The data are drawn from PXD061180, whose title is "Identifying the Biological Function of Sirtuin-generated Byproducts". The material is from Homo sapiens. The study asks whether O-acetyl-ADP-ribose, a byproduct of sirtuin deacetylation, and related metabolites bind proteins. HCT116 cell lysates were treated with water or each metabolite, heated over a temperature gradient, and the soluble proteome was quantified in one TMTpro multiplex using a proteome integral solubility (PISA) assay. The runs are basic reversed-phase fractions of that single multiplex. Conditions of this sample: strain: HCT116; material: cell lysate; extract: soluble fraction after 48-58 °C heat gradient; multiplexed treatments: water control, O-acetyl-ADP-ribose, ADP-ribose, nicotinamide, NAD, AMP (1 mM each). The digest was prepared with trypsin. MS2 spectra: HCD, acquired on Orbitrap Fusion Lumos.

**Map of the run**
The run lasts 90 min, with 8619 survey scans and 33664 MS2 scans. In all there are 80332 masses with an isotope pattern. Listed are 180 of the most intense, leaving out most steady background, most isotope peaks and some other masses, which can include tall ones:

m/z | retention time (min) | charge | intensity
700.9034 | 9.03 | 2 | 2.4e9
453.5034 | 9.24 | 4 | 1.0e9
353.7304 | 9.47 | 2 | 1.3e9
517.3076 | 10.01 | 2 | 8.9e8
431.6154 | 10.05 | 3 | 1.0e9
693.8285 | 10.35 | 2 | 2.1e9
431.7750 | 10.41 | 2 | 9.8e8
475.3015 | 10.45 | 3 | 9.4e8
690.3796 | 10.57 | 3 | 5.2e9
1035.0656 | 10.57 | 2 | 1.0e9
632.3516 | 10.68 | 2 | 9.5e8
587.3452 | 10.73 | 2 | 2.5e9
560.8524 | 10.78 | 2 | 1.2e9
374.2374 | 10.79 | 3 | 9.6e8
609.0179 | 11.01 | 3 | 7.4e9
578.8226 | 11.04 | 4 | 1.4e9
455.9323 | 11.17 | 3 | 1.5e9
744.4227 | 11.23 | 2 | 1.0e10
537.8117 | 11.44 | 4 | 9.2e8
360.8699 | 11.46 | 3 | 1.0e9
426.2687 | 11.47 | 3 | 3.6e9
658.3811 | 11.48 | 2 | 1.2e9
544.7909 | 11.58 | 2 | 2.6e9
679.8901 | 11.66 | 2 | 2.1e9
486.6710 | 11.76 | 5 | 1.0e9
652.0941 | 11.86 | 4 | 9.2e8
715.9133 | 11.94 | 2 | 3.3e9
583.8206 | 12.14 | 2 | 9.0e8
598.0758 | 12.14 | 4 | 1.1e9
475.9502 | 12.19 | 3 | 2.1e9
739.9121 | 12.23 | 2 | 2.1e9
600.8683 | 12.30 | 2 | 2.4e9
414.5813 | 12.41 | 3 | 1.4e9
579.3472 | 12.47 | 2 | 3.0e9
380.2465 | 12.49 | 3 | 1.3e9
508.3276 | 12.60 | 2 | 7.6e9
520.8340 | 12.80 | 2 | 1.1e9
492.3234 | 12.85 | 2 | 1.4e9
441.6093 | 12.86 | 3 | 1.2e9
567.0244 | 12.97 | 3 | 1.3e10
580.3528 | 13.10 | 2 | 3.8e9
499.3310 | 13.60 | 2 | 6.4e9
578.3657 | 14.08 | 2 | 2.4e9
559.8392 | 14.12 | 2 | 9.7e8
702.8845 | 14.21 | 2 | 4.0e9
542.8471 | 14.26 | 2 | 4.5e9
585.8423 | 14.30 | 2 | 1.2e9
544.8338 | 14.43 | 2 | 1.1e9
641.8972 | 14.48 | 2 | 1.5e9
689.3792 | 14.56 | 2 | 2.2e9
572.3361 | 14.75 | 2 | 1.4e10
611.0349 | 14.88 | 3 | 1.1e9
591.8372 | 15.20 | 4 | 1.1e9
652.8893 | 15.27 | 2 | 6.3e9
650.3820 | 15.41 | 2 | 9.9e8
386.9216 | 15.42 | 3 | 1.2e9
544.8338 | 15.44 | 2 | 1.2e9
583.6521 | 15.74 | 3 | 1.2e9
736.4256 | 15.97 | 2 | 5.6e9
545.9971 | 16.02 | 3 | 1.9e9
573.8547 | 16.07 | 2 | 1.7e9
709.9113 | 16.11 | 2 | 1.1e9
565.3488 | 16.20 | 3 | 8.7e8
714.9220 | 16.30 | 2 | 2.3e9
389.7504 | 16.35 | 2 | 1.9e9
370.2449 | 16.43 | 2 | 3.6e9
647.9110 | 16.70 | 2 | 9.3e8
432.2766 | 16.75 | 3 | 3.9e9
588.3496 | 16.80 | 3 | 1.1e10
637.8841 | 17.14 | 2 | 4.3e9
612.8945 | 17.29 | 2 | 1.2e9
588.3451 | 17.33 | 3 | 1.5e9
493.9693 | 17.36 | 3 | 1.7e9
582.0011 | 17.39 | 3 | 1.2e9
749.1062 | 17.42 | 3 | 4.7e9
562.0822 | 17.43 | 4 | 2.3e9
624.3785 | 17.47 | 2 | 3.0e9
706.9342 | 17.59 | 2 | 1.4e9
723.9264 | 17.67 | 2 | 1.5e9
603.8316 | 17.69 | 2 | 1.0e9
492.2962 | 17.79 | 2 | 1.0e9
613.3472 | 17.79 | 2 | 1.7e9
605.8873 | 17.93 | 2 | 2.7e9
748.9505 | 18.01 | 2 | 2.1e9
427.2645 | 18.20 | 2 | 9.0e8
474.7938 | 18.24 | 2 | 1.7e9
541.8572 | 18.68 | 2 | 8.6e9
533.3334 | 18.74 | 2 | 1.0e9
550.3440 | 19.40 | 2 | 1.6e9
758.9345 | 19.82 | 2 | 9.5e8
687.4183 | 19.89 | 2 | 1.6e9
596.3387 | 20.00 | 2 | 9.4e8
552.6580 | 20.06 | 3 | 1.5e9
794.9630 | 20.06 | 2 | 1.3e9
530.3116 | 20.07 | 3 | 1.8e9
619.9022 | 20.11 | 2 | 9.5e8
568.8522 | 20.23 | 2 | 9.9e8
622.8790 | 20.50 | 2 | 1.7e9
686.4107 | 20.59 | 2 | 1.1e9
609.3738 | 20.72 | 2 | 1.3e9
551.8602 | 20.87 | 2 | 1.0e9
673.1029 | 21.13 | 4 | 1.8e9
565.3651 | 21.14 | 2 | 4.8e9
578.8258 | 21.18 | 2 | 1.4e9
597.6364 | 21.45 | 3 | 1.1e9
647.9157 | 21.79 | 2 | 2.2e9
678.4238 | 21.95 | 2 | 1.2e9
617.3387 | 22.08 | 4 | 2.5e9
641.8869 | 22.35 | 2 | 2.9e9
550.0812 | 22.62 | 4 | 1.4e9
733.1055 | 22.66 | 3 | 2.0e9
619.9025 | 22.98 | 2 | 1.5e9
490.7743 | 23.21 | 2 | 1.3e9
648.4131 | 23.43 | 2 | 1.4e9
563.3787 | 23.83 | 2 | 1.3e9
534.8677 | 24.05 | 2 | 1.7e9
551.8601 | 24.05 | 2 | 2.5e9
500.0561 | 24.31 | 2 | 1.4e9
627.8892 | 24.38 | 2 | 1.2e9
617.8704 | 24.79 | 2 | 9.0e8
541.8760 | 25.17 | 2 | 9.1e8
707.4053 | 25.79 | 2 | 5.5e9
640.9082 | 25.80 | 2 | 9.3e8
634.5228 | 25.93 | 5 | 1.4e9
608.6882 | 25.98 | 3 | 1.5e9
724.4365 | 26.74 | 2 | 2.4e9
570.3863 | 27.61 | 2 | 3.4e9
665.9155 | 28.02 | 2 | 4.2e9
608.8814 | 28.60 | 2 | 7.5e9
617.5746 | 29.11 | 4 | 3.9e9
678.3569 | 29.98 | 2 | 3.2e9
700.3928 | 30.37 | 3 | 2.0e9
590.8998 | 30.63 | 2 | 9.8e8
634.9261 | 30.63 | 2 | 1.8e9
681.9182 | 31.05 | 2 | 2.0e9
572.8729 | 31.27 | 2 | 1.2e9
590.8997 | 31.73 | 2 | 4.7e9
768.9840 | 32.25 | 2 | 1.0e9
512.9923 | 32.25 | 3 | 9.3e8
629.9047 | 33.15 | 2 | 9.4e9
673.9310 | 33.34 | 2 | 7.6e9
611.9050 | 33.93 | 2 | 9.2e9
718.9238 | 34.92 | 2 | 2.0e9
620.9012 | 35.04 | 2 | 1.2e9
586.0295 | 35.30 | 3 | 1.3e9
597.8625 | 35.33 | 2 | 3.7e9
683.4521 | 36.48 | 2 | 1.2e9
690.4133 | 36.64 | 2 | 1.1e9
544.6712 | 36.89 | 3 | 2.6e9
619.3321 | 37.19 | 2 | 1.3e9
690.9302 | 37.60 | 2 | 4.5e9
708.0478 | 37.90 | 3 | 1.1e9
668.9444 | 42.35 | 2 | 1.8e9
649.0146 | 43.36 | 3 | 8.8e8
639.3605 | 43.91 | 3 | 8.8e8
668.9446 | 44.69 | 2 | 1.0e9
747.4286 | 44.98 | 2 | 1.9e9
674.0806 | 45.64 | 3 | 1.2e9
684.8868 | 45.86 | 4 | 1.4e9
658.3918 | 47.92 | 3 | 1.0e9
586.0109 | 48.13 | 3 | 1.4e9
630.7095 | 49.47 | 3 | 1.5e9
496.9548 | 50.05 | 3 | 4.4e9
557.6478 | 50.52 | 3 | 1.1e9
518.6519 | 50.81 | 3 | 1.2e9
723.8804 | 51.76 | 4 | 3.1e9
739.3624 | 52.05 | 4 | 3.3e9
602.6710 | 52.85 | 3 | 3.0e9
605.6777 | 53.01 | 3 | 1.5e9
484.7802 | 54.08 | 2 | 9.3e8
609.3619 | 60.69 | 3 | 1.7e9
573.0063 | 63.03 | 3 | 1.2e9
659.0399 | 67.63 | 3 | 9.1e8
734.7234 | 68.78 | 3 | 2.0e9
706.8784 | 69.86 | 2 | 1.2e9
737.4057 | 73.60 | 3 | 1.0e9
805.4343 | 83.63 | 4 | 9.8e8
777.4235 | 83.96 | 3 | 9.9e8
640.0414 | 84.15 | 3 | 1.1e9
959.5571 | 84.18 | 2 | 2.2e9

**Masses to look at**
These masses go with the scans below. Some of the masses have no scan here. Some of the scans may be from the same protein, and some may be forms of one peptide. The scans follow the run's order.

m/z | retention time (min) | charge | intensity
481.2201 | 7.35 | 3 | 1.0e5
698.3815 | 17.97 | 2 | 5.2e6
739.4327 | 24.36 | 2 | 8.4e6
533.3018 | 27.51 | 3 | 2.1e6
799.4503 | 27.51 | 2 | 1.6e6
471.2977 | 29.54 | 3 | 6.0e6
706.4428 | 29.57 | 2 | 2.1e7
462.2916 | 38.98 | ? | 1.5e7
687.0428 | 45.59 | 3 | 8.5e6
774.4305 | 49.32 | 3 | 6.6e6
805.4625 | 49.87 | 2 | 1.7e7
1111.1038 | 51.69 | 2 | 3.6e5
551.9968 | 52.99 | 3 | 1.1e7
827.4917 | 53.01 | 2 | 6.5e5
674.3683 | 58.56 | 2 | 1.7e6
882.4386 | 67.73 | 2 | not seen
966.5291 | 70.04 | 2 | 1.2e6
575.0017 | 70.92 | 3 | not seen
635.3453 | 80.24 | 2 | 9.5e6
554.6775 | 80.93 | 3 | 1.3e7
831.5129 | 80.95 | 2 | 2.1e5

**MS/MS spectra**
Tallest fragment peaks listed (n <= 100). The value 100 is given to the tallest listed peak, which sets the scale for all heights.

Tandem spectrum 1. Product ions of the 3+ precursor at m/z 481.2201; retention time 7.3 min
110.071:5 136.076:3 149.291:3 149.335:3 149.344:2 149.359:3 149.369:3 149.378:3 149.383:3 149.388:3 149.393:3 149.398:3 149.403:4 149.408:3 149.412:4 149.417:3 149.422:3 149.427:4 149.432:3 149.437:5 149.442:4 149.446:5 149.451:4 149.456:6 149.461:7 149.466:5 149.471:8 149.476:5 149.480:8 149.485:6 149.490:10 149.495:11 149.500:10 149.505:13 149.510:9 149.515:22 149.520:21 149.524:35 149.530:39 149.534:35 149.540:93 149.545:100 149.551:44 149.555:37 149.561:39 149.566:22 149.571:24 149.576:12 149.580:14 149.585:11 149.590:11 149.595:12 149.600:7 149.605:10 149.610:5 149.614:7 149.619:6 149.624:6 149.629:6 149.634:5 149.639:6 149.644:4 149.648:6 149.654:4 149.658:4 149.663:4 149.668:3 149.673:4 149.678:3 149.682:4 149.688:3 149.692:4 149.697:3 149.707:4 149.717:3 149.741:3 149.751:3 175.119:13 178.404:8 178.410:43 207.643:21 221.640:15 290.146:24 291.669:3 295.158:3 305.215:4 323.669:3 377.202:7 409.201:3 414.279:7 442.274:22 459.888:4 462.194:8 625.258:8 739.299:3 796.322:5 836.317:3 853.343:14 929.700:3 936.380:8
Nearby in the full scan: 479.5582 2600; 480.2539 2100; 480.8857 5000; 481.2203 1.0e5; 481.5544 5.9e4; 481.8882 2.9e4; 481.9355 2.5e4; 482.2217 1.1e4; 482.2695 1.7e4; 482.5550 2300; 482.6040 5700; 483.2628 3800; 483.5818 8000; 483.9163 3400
Assignments: immonium H 110.071, immonium Y 136.076, y_1 175.119, b_1 2+ 221.640, y_2 290.146, b_2 2+ 295.158, cleaved tag 305.215, b_3 2+ 323.669, b_5 2+ 409.201, a_1 414.279, b_1 442.274, precursor-CH4SO 3+ 459.888, y_4 462.194, y_5 625.258, y_6 739.299, y_7 796.322, y_8-NH3 836.317, y_8 853.343, y_9-CH4SO 936.380
Potential peptides:
#1 [+304.2071]-HM[+15.9949]GGNYGDDR, 0.90
Source protein: RNA-binding protein FUS (FUS, P35637)

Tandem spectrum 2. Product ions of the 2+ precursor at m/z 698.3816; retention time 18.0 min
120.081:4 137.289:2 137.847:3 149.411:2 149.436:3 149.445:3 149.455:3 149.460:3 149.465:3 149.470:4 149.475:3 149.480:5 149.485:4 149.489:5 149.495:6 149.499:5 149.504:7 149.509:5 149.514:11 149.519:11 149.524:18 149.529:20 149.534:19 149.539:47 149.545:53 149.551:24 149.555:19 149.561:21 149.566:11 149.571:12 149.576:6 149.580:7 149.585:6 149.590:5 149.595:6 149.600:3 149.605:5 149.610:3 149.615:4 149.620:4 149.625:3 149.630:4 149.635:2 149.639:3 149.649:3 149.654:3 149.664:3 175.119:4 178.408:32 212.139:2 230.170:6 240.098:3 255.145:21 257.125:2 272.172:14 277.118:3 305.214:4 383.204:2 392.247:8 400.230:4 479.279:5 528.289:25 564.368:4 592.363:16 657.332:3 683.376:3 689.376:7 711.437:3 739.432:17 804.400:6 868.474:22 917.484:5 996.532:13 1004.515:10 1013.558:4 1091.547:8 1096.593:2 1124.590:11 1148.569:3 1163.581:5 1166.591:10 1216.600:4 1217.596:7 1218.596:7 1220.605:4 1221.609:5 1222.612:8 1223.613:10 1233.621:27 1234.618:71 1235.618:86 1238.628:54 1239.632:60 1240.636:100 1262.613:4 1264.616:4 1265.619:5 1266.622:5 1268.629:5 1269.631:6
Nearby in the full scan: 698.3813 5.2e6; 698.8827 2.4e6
Assignments: immonium F 120.081, y_1 175.119, y_2-NH3 255.145, y_2 272.172, cleaved tag 305.214, y_3-NH3 383.204, b_1 392.247, y_3 400.230, b_2 479.279, y_4 528.289, a_3 564.368, b_3 592.363, y_5 657.332, precursor-H2O 2+ 689.376, a_4 711.437, b_4 739.432, y_6 804.400, b_5 868.474, y_7 917.484, b_6 996.532, y_8 1004.515, a_7 1096.593, b_7 1124.590
Potential peptides:
#1 [+304.2071]-SSLFEQQPR, 0.99
Source protein: Pre-mRNA-splicing factor ATP-dependent RNA helicase DHX16 (DHX16, O60231)

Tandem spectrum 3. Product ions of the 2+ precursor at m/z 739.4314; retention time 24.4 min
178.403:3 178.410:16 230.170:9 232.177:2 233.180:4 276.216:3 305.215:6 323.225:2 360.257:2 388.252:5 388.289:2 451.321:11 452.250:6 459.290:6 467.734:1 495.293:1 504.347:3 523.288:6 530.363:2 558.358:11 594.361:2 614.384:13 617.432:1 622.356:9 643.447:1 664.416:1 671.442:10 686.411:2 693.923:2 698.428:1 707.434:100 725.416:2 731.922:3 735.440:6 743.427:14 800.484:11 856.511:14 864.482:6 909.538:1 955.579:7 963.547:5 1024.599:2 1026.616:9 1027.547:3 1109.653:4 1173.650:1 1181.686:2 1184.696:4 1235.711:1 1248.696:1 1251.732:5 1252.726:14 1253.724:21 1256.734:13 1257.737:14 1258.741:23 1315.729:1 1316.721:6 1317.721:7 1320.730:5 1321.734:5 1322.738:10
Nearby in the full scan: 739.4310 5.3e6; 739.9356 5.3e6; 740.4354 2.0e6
Assignments: cleaved tag 305.215, y_1 451.321, b_1 452.250, b_2-CH4SO 459.290, a_2 495.293, b_2 523.288, b_3-CH4SO 558.358, a_3 594.361, y_2 614.384, b_3 622.356, b_4-CH4SO 671.442, precursor-CH4SO 2+ 707.434, y_3-H2O 725.416, b_4 735.440, y_3 743.427, b_5-CH4SO 800.484, y_4 856.511, b_5 864.482, y_5 955.579, b_6-CH4SO 963.547, y_6 1026.616, b_6 1027.547
Potential peptides:
#1 [+304.2071]-M[+15.9949]AVIEYK[+304.2071], 0.99
Source protein: Large ribosomal subunit protein bL17m (MRPL17, Q9NRX2)

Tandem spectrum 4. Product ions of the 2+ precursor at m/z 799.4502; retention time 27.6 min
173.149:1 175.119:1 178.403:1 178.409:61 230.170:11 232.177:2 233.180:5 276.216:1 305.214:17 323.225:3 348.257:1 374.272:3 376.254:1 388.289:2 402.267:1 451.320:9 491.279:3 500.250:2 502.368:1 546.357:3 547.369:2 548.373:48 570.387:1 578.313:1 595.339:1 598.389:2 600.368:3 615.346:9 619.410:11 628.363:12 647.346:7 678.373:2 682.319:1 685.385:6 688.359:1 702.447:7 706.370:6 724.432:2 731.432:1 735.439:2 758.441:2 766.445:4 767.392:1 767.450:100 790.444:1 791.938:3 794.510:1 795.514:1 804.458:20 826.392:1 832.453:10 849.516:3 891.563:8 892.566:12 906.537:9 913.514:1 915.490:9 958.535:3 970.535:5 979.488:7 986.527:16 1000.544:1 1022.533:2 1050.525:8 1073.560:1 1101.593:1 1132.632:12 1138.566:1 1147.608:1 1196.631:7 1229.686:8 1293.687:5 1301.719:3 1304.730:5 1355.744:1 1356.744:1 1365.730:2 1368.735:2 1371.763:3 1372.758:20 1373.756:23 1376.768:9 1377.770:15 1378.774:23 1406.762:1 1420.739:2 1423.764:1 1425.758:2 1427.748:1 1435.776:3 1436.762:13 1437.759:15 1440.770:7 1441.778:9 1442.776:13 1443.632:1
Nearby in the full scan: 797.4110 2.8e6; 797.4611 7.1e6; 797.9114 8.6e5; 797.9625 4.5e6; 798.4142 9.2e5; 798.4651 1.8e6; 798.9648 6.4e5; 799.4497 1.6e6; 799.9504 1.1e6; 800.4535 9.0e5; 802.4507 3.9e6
Assignments: cleaved tag 305.214, a_1 374.272, b_1 402.267, y_1 451.320, y_2 548.373, a_3 600.368, y_3 619.410, b_3 628.363, b_4 685.385, y_4-CH4SO 702.447, y_4 766.445, precursor-CH4SO 2+ 767.450, precursor-H2O 2+ 790.444, a_5 804.458, b_5 832.453, y_5-CH4SO 849.516, y_6-CH4SO 906.537, y_5 913.514, b_6-CH4SO 915.490, y_6 970.535, b_6 979.488, b_7-CH4SO 986.527, a_7 1022.533, b_7 1050.525, y_8-CH4SO 1132.632, y_8 1196.631
Potential peptides:
#1 [+304.2071]-PPEGFM[+15.9949]APK[+304.2071], 0.99
Source protein: Bifunctional 3'-phosphoadenosine 5'-phosphosulfate synthase 1 (PAPSS1, O43252)

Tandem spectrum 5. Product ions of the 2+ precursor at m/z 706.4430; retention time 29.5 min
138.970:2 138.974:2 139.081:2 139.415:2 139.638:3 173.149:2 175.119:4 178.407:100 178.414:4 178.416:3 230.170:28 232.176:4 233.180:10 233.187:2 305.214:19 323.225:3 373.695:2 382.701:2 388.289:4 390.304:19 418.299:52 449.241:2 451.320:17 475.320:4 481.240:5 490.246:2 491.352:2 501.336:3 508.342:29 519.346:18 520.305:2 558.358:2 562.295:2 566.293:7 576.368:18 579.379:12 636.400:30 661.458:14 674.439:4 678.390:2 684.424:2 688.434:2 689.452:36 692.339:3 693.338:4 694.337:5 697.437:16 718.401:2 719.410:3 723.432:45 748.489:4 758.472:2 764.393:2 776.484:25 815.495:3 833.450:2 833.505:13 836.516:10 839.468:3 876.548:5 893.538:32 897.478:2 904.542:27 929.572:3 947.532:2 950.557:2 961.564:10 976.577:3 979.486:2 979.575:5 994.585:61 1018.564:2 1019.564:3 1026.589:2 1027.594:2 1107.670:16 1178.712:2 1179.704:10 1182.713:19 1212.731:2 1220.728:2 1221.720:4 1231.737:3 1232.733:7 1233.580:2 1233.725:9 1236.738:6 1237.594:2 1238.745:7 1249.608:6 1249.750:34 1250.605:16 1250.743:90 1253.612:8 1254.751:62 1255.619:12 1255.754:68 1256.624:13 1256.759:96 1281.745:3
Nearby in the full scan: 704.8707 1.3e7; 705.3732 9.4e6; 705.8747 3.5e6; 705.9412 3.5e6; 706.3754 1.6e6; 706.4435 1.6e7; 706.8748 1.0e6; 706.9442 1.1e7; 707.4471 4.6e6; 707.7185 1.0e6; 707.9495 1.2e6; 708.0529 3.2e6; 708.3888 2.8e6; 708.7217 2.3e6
Assignments: cleaved tag 305.214, a_1 390.304, b_1 418.299, y_1 451.320, a_2 491.352, b_2-H2O 501.336, y_2 508.342, b_2 519.346, b_3-H2O 558.358, b_3 576.368, y_3 579.379, y_4 636.400, a_4 661.458, b_4 689.452, precursor-H2O 2+ 697.437, y_5 723.432, a_5 748.489, b_5-H2O 758.472, b_5 776.484, b_6-H2O 815.495, b_6 833.505, y_6 836.516, a_7 876.548, y_7 893.538, b_7 904.542, b_8 961.564, y_8-H2O 976.577, y_8 994.585
Potential peptides:
#1 [+304.2071]-LTGLSGAGK[+304.2071], 0.99
Source protein: Bifunctional 3'-phosphoadenosine 5'-phosphosulfate synthase 1 (PAPSS1, O43252) (or a close relative)

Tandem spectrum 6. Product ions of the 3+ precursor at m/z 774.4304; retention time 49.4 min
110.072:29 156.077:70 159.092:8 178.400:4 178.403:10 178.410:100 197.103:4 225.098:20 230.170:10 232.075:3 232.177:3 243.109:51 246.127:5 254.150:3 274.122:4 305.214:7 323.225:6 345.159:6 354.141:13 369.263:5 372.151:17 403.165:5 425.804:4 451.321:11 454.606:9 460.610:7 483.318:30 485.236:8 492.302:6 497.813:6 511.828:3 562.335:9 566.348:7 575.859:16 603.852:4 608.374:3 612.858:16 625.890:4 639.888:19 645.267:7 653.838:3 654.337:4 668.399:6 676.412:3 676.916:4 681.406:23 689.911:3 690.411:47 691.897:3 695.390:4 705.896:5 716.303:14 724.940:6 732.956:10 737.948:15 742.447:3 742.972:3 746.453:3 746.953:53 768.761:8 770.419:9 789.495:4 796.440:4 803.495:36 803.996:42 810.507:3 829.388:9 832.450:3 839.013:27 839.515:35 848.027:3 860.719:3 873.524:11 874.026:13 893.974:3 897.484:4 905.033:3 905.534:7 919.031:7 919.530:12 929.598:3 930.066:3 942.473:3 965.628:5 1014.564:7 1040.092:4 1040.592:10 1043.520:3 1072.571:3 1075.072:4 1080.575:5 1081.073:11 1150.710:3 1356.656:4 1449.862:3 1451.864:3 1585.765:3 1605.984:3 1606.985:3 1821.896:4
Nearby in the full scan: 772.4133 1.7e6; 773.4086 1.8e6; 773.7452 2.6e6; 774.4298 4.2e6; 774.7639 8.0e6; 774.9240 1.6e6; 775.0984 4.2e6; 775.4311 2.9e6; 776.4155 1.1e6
Assignments: immonium H 110.072, y_1 156.077, y_2-H2O 225.098, int AC[+57.0215] 232.075, y_2 243.109, int C[+57.0215]I-CO 246.127, int C[+57.0215]I 274.122, cleaved tag 305.214, int IAC[+57.0215] 345.159, y_3-H2O 354.141, b_1 2+ 369.263, y_3 372.151, int C[+57.0215]IE 403.165, b_2 2+ 425.804, b_3 2+ 483.318, y_4 485.236, b_4 2+ 511.828, b_5 2+ 575.859, b_6 2+ 639.888, y_5 645.267, b_7-H2O 2+ 681.406, b_7 2+ 690.411, y_6 716.303, b_8-H2O 2+ 737.948, b_8 2+ 746.953, precursor-NH3 3+ 768.761, b_9 2+ 803.495, b_9 2+ iso1 803.996, y_7 829.388, b_10 2+ 839.013, b_10 2+ iso1 839.515, b_11 2+ 919.031, b_11 2+ iso1 919.530, y_8 942.473, b_3 965.628, b_13 2+ 1040.092, y_9 1043.520, b_5 1150.710, y_12 1356.656, b_9 1605.984, b_9 iso1 1606.985
Potential peptides:
#1 [+304.2071]-K[+304.2071]IDGQQTIIAC[+57.0215]IESH, 0.99
Source protein: F-actin-capping protein subunit alpha-2 (CAPZA2, P47755)

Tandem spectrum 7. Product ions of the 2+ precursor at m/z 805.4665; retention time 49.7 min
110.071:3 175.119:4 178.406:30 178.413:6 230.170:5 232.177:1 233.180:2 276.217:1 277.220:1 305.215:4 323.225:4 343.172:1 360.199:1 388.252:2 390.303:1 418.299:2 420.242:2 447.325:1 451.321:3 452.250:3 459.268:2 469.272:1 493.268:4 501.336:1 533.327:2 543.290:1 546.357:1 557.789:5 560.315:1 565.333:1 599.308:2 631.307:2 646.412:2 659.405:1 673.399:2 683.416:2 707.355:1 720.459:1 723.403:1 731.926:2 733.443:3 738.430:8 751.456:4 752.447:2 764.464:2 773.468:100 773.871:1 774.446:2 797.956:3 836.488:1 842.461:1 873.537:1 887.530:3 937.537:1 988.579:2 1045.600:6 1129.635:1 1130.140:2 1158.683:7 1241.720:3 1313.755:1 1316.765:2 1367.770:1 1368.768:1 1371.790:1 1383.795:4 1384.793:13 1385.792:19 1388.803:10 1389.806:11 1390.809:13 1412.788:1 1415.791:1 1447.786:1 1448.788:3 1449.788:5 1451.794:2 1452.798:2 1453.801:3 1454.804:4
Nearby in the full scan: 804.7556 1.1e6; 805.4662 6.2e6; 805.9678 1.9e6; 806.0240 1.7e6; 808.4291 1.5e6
Assignments: y_1 175.119, cleaved tag 305.215, y_3-NH3 343.172, y_3 360.199, b_1 452.250, y_4 459.268, b_2-CH4SO 501.336, y_5-NH3 543.290, y_5 560.315, b_2 565.333, b_4-CH4SO 659.405, y_6 673.399, b_4 723.403, precursor-CH4SO 2+ 773.468, y_7 774.446, b_5 836.488, b_6-CH4SO 873.537, y_8 887.530, b_6 937.537, y_9 988.579, y_10 1045.600, y_11 1158.683
Potential peptides:
#1 [+304.2071]-M[+15.9949]LGTITITVGQR, 0.90
Source protein: Isoform 2 of A-kinase anchor protein 12 (AKAP12, Q02952-2)

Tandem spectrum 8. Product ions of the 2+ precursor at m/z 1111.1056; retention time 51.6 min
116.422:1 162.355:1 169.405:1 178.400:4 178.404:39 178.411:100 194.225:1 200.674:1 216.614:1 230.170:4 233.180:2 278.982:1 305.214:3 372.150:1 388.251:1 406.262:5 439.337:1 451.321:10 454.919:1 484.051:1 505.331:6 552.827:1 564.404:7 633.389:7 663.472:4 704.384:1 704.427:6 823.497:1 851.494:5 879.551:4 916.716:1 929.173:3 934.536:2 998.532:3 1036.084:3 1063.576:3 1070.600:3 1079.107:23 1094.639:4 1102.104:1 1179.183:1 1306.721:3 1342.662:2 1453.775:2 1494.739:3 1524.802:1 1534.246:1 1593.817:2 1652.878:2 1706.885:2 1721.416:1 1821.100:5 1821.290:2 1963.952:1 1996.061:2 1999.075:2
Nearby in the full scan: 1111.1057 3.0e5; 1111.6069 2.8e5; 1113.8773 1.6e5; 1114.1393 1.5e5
Assignments: cleaved tag 305.214, b_1 406.262, y_1 451.321, b_2 505.331, y_2 564.404, b_3 633.389, y_3 663.472, b_4 704.427, a_5 823.497, b_5 851.494, y_5 879.551, b_6-CH4SO 934.536, b_6 998.532, b_7-CH4SO 1063.576, precursor-CH4SO 2+ 1079.107, y_8 1094.639, precursor-H2O 2+ 1102.104, y_10-CH4SO 1306.721, b_10 1342.662, b_12-CH4SO 1494.739, b_13-CH4SO 1593.817, y_13-CH4SO 1652.878, b_14-CH4SO 1706.885
Potential peptides:
#1 [+304.2071]-TVQAFM[+15.9949]EGSASEVLK[+304.2071], 0.99
Source protein: Spermatogenesis-associated serine-rich protein 2 (SPATS2, Q86XZ4)

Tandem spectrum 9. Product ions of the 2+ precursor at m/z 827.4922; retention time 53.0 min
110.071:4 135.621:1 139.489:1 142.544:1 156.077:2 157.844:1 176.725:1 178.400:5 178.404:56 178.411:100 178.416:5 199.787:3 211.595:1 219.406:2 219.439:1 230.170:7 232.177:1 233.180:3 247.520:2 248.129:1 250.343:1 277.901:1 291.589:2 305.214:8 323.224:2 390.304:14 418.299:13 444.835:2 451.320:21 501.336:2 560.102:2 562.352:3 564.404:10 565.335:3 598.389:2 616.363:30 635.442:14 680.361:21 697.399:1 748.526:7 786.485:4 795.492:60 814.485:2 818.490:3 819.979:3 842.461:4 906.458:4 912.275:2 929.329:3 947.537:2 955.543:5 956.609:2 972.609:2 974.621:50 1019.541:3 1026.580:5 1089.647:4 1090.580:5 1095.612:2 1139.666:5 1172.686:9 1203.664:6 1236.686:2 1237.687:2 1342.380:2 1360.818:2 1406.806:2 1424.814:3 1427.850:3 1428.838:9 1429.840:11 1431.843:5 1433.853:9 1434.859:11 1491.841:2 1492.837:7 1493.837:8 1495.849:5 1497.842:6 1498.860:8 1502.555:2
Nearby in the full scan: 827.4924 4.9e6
Assignments: cleaved tag 305.214, a_1 390.304, b_1 418.299, y_1 451.320, b_2-CH4SO 501.336, y_2 564.404, b_2 565.335, b_3-CH4SO 616.363, y_3 635.442, b_3 680.361, y_4 748.526, precursor-CH4SO 2+ 795.492, precursor-H2O 2+ 818.490, b_5-CH4SO 842.461, b_5 906.458, b_6-CH4SO 955.543, y_6-H2O 956.609, y_6 974.621, b_6 1019.541, b_7-CH4SO 1026.580, y_7 1089.647, b_7 1090.580, b_8-CH4SO 1139.666, y_8-CH4SO 1172.686, b_8 1203.664, y_8 1236.686, y_8 iso1 1237.687
Potential peptides:
#1 [+304.2071]-IM[+15.9949]DPEIALK[+304.2071], 0.99
Source protein: Cleavage stimulation factor subunit 2 tau variant (CSTF2T, Q9H0L4)

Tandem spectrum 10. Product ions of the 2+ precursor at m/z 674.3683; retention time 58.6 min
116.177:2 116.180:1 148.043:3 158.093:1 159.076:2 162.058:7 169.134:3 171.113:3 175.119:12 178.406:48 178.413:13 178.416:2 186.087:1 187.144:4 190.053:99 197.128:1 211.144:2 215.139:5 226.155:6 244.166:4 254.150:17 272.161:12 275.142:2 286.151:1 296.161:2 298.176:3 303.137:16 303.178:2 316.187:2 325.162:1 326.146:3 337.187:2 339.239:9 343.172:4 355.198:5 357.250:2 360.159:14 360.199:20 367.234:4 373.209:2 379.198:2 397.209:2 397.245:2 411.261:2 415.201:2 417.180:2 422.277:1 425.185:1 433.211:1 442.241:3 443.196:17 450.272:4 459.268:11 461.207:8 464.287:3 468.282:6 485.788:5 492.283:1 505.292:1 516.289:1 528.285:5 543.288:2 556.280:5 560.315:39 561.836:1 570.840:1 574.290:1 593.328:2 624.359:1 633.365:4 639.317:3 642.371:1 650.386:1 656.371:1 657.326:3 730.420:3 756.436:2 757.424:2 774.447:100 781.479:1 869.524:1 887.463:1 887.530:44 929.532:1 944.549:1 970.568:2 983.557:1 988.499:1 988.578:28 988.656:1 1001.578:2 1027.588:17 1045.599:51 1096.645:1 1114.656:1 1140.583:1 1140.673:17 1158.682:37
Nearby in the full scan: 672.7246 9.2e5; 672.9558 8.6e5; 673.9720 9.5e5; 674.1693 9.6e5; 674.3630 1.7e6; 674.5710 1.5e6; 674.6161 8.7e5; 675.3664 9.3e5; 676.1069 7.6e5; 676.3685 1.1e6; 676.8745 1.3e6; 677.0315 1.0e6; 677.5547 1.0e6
Compared with scan 7, this peptide measures about 262.20 Da lighter. Recurring here: scan 7's y_3, y_4, y_5, y_7, y_8, y_9, y_10 and y_11. Shifted by that mass: scan 7's b_1 to 190.053, b_2 to 303.137, b_4 to 461.207, b_5 to 574.290.
Assignments: y_1-NH3 158.093, int GT 159.076, a_1 162.058, int LG 171.113, y_1 175.119, int GQ 186.087, int TI-CO 187.144, b_1 190.053, int TI-H2O 197.128, int TI 215.139, int LGT-H2O 254.150, int LGT 272.161, a_2 275.142, y_2-NH3 286.151, b_3-CH4SO 296.161, int TIT-H2O 298.176, b_2 303.137, y_2 303.178, int TIT 316.187, y_3-NH3 343.172, b_3 360.159, y_3 360.199, int GTIT 373.209, b_4-CH4SO 397.209, a_4 433.211, y_4-NH3 442.241, b_4-H2O 443.196, y_4 459.268, b_4 461.207, y_9-H2O 2+ 485.788, y_5-NH3 543.288, b_5-H2O 556.280, y_5 560.315, y_11-H2O 2+ 570.840, b_5 574.290, precursor-CH4SO 2+ 642.371, y_6-NH3 656.371, b_6-H2O 657.326, y_7-H2O 756.436, y_7-NH3 757.424, y_7 774.447, y_8-H2O 869.524, y_8 887.530, y_9-H2O 970.568, y_9 988.578, y_10-H2O 1027.588, y_10 1045.599, y_11-H2O 1140.673, y_11 1158.682
Potential peptides:
#1 [+42.0106]-M[+15.9949]LGTITITVGQR, 0.99
Source protein: Isoform 2 of A-kinase anchor protein 12 (AKAP12, Q02952-2)

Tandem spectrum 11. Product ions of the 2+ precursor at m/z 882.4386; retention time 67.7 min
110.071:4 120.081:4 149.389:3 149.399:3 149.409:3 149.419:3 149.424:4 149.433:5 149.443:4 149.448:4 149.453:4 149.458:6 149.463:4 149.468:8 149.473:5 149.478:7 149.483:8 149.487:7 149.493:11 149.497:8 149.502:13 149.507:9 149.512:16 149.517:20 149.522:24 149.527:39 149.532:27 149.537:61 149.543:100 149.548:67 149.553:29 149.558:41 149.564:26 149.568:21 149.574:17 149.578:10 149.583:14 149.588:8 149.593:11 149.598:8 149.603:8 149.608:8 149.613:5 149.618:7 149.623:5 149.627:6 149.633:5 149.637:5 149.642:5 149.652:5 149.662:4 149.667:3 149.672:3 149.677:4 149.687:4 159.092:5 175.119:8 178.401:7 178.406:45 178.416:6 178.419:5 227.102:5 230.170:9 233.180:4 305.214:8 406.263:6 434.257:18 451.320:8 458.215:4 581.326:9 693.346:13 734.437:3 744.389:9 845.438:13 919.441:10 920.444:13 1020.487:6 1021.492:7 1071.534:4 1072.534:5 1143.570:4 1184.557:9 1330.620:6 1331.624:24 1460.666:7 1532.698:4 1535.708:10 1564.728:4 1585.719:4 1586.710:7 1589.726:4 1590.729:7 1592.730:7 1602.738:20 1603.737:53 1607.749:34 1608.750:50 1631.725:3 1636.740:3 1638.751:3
Assignments: immonium F 120.081, immonium W 159.092, y_1 175.119, cleaved tag 305.214, a_1 406.263, b_1 434.257, y_3-NH3 458.215, b_2 581.326, y_5 693.346, b_3 744.389, b_4 845.438, y_7 919.441, y_8 1020.487, y_8 iso1 1021.492, b_6 1071.534, b_6 iso1 1072.534, y_10 1330.620
Potential peptides:
#1 [+304.2071]-EFYTPEAFNWR, 0.65
Source protein: Dipeptidyl peptidase 3 (DPP3, Q9NY33), if the peptide is right

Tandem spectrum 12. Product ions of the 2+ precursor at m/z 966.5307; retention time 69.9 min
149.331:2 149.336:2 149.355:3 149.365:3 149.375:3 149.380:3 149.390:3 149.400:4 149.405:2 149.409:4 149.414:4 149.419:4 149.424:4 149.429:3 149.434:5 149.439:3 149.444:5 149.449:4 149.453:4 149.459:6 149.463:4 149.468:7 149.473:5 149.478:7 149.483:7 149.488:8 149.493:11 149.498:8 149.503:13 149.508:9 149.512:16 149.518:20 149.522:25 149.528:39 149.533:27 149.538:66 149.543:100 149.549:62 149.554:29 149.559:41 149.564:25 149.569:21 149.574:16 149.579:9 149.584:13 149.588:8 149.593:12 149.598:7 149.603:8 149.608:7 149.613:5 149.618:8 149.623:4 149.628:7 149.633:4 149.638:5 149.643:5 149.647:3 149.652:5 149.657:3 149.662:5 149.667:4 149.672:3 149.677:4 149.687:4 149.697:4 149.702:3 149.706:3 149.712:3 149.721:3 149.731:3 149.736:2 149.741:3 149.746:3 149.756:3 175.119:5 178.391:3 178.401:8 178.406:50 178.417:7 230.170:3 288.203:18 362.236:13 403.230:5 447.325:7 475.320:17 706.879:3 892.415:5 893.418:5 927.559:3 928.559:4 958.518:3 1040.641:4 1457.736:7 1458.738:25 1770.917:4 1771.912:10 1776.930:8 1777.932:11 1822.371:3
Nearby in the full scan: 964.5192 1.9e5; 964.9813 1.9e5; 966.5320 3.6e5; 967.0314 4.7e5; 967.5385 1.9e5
Assignments: y_1 175.119, y_2 288.203, b_1 362.236, y_3 403.230, a_2 447.325, b_2 475.320, y_7 892.415, y_7 iso1 893.418, b_7 927.559, b_7 iso1 928.559, b_8 1040.641, y_13 1457.736
Potential peptides:
#1 [+304.2071]-GIPAGINIPNYDDLR, 0.55
Source protein: Dipeptidyl peptidase 3 (DPP3, Q9NY33), if the peptide is right

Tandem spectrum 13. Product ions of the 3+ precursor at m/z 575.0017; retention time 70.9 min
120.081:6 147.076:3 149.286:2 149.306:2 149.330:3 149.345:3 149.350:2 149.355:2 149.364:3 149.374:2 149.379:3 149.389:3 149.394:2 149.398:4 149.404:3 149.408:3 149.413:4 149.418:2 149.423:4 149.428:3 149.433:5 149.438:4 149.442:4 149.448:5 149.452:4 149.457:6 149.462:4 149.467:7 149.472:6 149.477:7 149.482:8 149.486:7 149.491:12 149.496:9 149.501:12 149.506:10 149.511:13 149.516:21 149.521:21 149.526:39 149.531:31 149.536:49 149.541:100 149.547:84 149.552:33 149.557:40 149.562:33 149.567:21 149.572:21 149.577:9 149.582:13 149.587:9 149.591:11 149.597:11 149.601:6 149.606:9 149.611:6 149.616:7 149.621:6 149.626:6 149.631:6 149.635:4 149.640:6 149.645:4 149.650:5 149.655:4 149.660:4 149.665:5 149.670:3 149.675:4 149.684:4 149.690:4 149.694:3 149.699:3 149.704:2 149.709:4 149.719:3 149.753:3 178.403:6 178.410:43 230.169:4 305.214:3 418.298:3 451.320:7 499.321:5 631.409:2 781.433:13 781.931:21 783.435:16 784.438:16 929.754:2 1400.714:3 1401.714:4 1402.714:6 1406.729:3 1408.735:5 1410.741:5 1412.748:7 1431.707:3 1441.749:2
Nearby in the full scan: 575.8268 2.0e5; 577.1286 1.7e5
Assignments: none
Potential peptides: no confident match

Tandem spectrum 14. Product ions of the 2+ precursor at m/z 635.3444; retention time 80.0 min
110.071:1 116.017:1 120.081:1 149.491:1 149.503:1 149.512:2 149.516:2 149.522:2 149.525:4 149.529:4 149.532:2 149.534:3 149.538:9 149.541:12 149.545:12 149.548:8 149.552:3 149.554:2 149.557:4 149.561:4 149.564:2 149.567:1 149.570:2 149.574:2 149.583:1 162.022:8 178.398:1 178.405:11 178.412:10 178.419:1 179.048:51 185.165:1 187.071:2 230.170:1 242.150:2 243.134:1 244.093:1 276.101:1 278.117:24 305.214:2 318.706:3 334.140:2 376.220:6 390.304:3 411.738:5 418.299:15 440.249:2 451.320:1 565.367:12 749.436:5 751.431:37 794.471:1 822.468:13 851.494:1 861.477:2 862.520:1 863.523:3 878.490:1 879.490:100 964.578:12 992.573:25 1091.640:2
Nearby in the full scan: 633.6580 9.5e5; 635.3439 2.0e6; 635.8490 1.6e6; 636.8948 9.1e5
Assignments: immonium F 120.081, y_1 179.048, int AD 187.071, int AGL 242.150, int DAG 244.093, y_2 278.117, cleaved tag 305.214, int FAD 334.140, a_1 390.304, b_1 418.299, b_2 565.367, b_4 751.431, a_5 794.471, b_5 822.468, a_6 851.494, b_6-H2O 861.477, b_6 879.490, a_7 964.578, b_7 992.573, b_8 1091.640
Potential peptides:
#1 [+304.2071]-LFADAGLVC[+57.0215], 0.99
Source protein: Bifunctional 3'-phosphoadenosine 5'-phosphosulfate synthase 1 (PAPSS1, O43252) (or a close relative)

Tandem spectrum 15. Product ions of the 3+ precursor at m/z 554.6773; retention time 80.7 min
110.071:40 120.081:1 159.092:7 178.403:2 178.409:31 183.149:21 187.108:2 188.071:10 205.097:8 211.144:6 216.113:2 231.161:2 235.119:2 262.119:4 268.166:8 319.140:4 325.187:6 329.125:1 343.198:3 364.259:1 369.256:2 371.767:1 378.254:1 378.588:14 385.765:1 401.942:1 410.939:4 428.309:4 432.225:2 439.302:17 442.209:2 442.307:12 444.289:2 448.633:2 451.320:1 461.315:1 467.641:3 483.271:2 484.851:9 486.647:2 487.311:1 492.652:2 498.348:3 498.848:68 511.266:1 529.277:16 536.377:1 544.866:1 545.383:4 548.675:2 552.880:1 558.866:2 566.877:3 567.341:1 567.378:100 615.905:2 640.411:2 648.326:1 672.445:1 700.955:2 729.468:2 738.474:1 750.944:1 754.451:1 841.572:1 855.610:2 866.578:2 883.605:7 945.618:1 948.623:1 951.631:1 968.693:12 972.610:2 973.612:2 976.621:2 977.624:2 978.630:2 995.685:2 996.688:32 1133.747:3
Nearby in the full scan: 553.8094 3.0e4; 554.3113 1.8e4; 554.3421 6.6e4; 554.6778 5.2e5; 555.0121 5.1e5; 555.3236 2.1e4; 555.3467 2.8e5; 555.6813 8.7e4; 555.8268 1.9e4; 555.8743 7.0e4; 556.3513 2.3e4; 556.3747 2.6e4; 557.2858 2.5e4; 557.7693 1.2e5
Assignments: immonium H 110.071, immonium W 159.092, int PL-CO 183.149, y_1 205.097, int PL 211.144, b_1 2+ 231.161, int HP 235.119, y_2 262.119, int PLG 268.166, y_3 319.140, int PLGG 325.187, b_4 2+ 385.765, y_4 432.225, b_5 2+ 442.307, b_1 461.315, b_6 2+ 498.848, y_5 529.277, int PVLLL 536.377, precursor-H2O 3+ 548.675, b_7-NH3 2+ 558.866, b_7 2+ 567.378, b_8 2+ 615.905, b_3-NH3 640.411, b_9 2+ 672.445, b_10 2+ 700.955, b_11 2+ 729.468, a_5 855.610, b_5-NH3 866.578, b_5 883.605, a_6 968.693, b_6 996.688, b_7 1133.747
Potential peptides:
#1 [+304.2071]-RPVLLLHPLGGW, 0.99
Source protein: Bifunctional 3'-phosphoadenosine 5'-phosphosulfate synthase 1 (PAPSS1, O43252)

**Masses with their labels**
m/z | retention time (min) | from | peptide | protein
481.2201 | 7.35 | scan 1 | [+304.2071]-HM[+15.9949]GGNYGDDR | FUS
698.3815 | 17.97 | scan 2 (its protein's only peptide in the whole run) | [+304.2071]-SSLFEQQPR | DHX16 (rests on one peptide)
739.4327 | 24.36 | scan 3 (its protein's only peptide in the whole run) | [+304.2071]-M[+15.9949]AVIEYK[+304.2071] | MRPL17 (rests on one peptide)
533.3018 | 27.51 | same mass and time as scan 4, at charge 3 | [+304.2071]-PPEGFM[+15.9949]APK[+304.2071] | PAPSS1
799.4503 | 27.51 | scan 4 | [+304.2071]-PPEGFM[+15.9949]APK[+304.2071] | PAPSS1
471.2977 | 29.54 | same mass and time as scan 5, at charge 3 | [+304.2071]-LTGLSGAGK[+304.2071] | PAPSS1 (or a close relative)
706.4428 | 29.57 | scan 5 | [+304.2071]-LTGLSGAGK[+304.2071] | PAPSS1 (or a close relative)
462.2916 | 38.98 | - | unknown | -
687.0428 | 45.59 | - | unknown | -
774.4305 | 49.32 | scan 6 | [+304.2071]-K[+304.2071]IDGQQTIIAC[+57.0215]IESH | CAPZA2
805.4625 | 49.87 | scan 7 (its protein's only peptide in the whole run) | [+304.2071]-M[+15.9949]LGTITITVGQR | AKAP12 (rests on one peptide)
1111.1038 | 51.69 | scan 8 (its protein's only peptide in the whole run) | [+304.2071]-TVQAFM[+15.9949]EGSASEVLK[+304.2071] | SPATS2 (rests on one peptide)
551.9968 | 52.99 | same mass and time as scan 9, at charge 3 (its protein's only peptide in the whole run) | [+304.2071]-IM[+15.9949]DPEIALK[+304.2071] | CSTF2T (rests on one peptide)
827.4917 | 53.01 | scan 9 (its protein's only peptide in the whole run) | [+304.2071]-IM[+15.9949]DPEIALK[+304.2071] | CSTF2T (rests on one peptide)
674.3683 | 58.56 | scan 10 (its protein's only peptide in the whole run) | [+42.0106]-M[+15.9949]LGTITITVGQR | AKAP12 (rests on one peptide)
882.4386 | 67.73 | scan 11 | [+304.2071]-EFYTPEAFNWR (uncertain) | DPP3, if the peptide is right
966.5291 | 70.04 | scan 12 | [+304.2071]-GIPAGINIPNYDDLR (uncertain) | DPP3, if the peptide is right
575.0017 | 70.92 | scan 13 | unknown | -
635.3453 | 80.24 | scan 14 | [+304.2071]-LFADAGLVC[+57.0215] | PAPSS1 (or a close relative)
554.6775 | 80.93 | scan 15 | [+304.2071]-RPVLLLHPLGGW | PAPSS1
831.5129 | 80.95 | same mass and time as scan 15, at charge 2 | [+304.2071]-RPVLLLHPLGGW | PAPSS1

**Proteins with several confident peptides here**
- Scans 4, 5, 14 and 15: 4 peptides of Bifunctional 3'-phosphoadenosine 5'-phosphosulfate synthase 1 (PAPSS1, O43252). These scans cover residues 57-65, 119-127, 446-457 and 601-609 of its 624 residues. 2 of the peptides could also come from a close relative.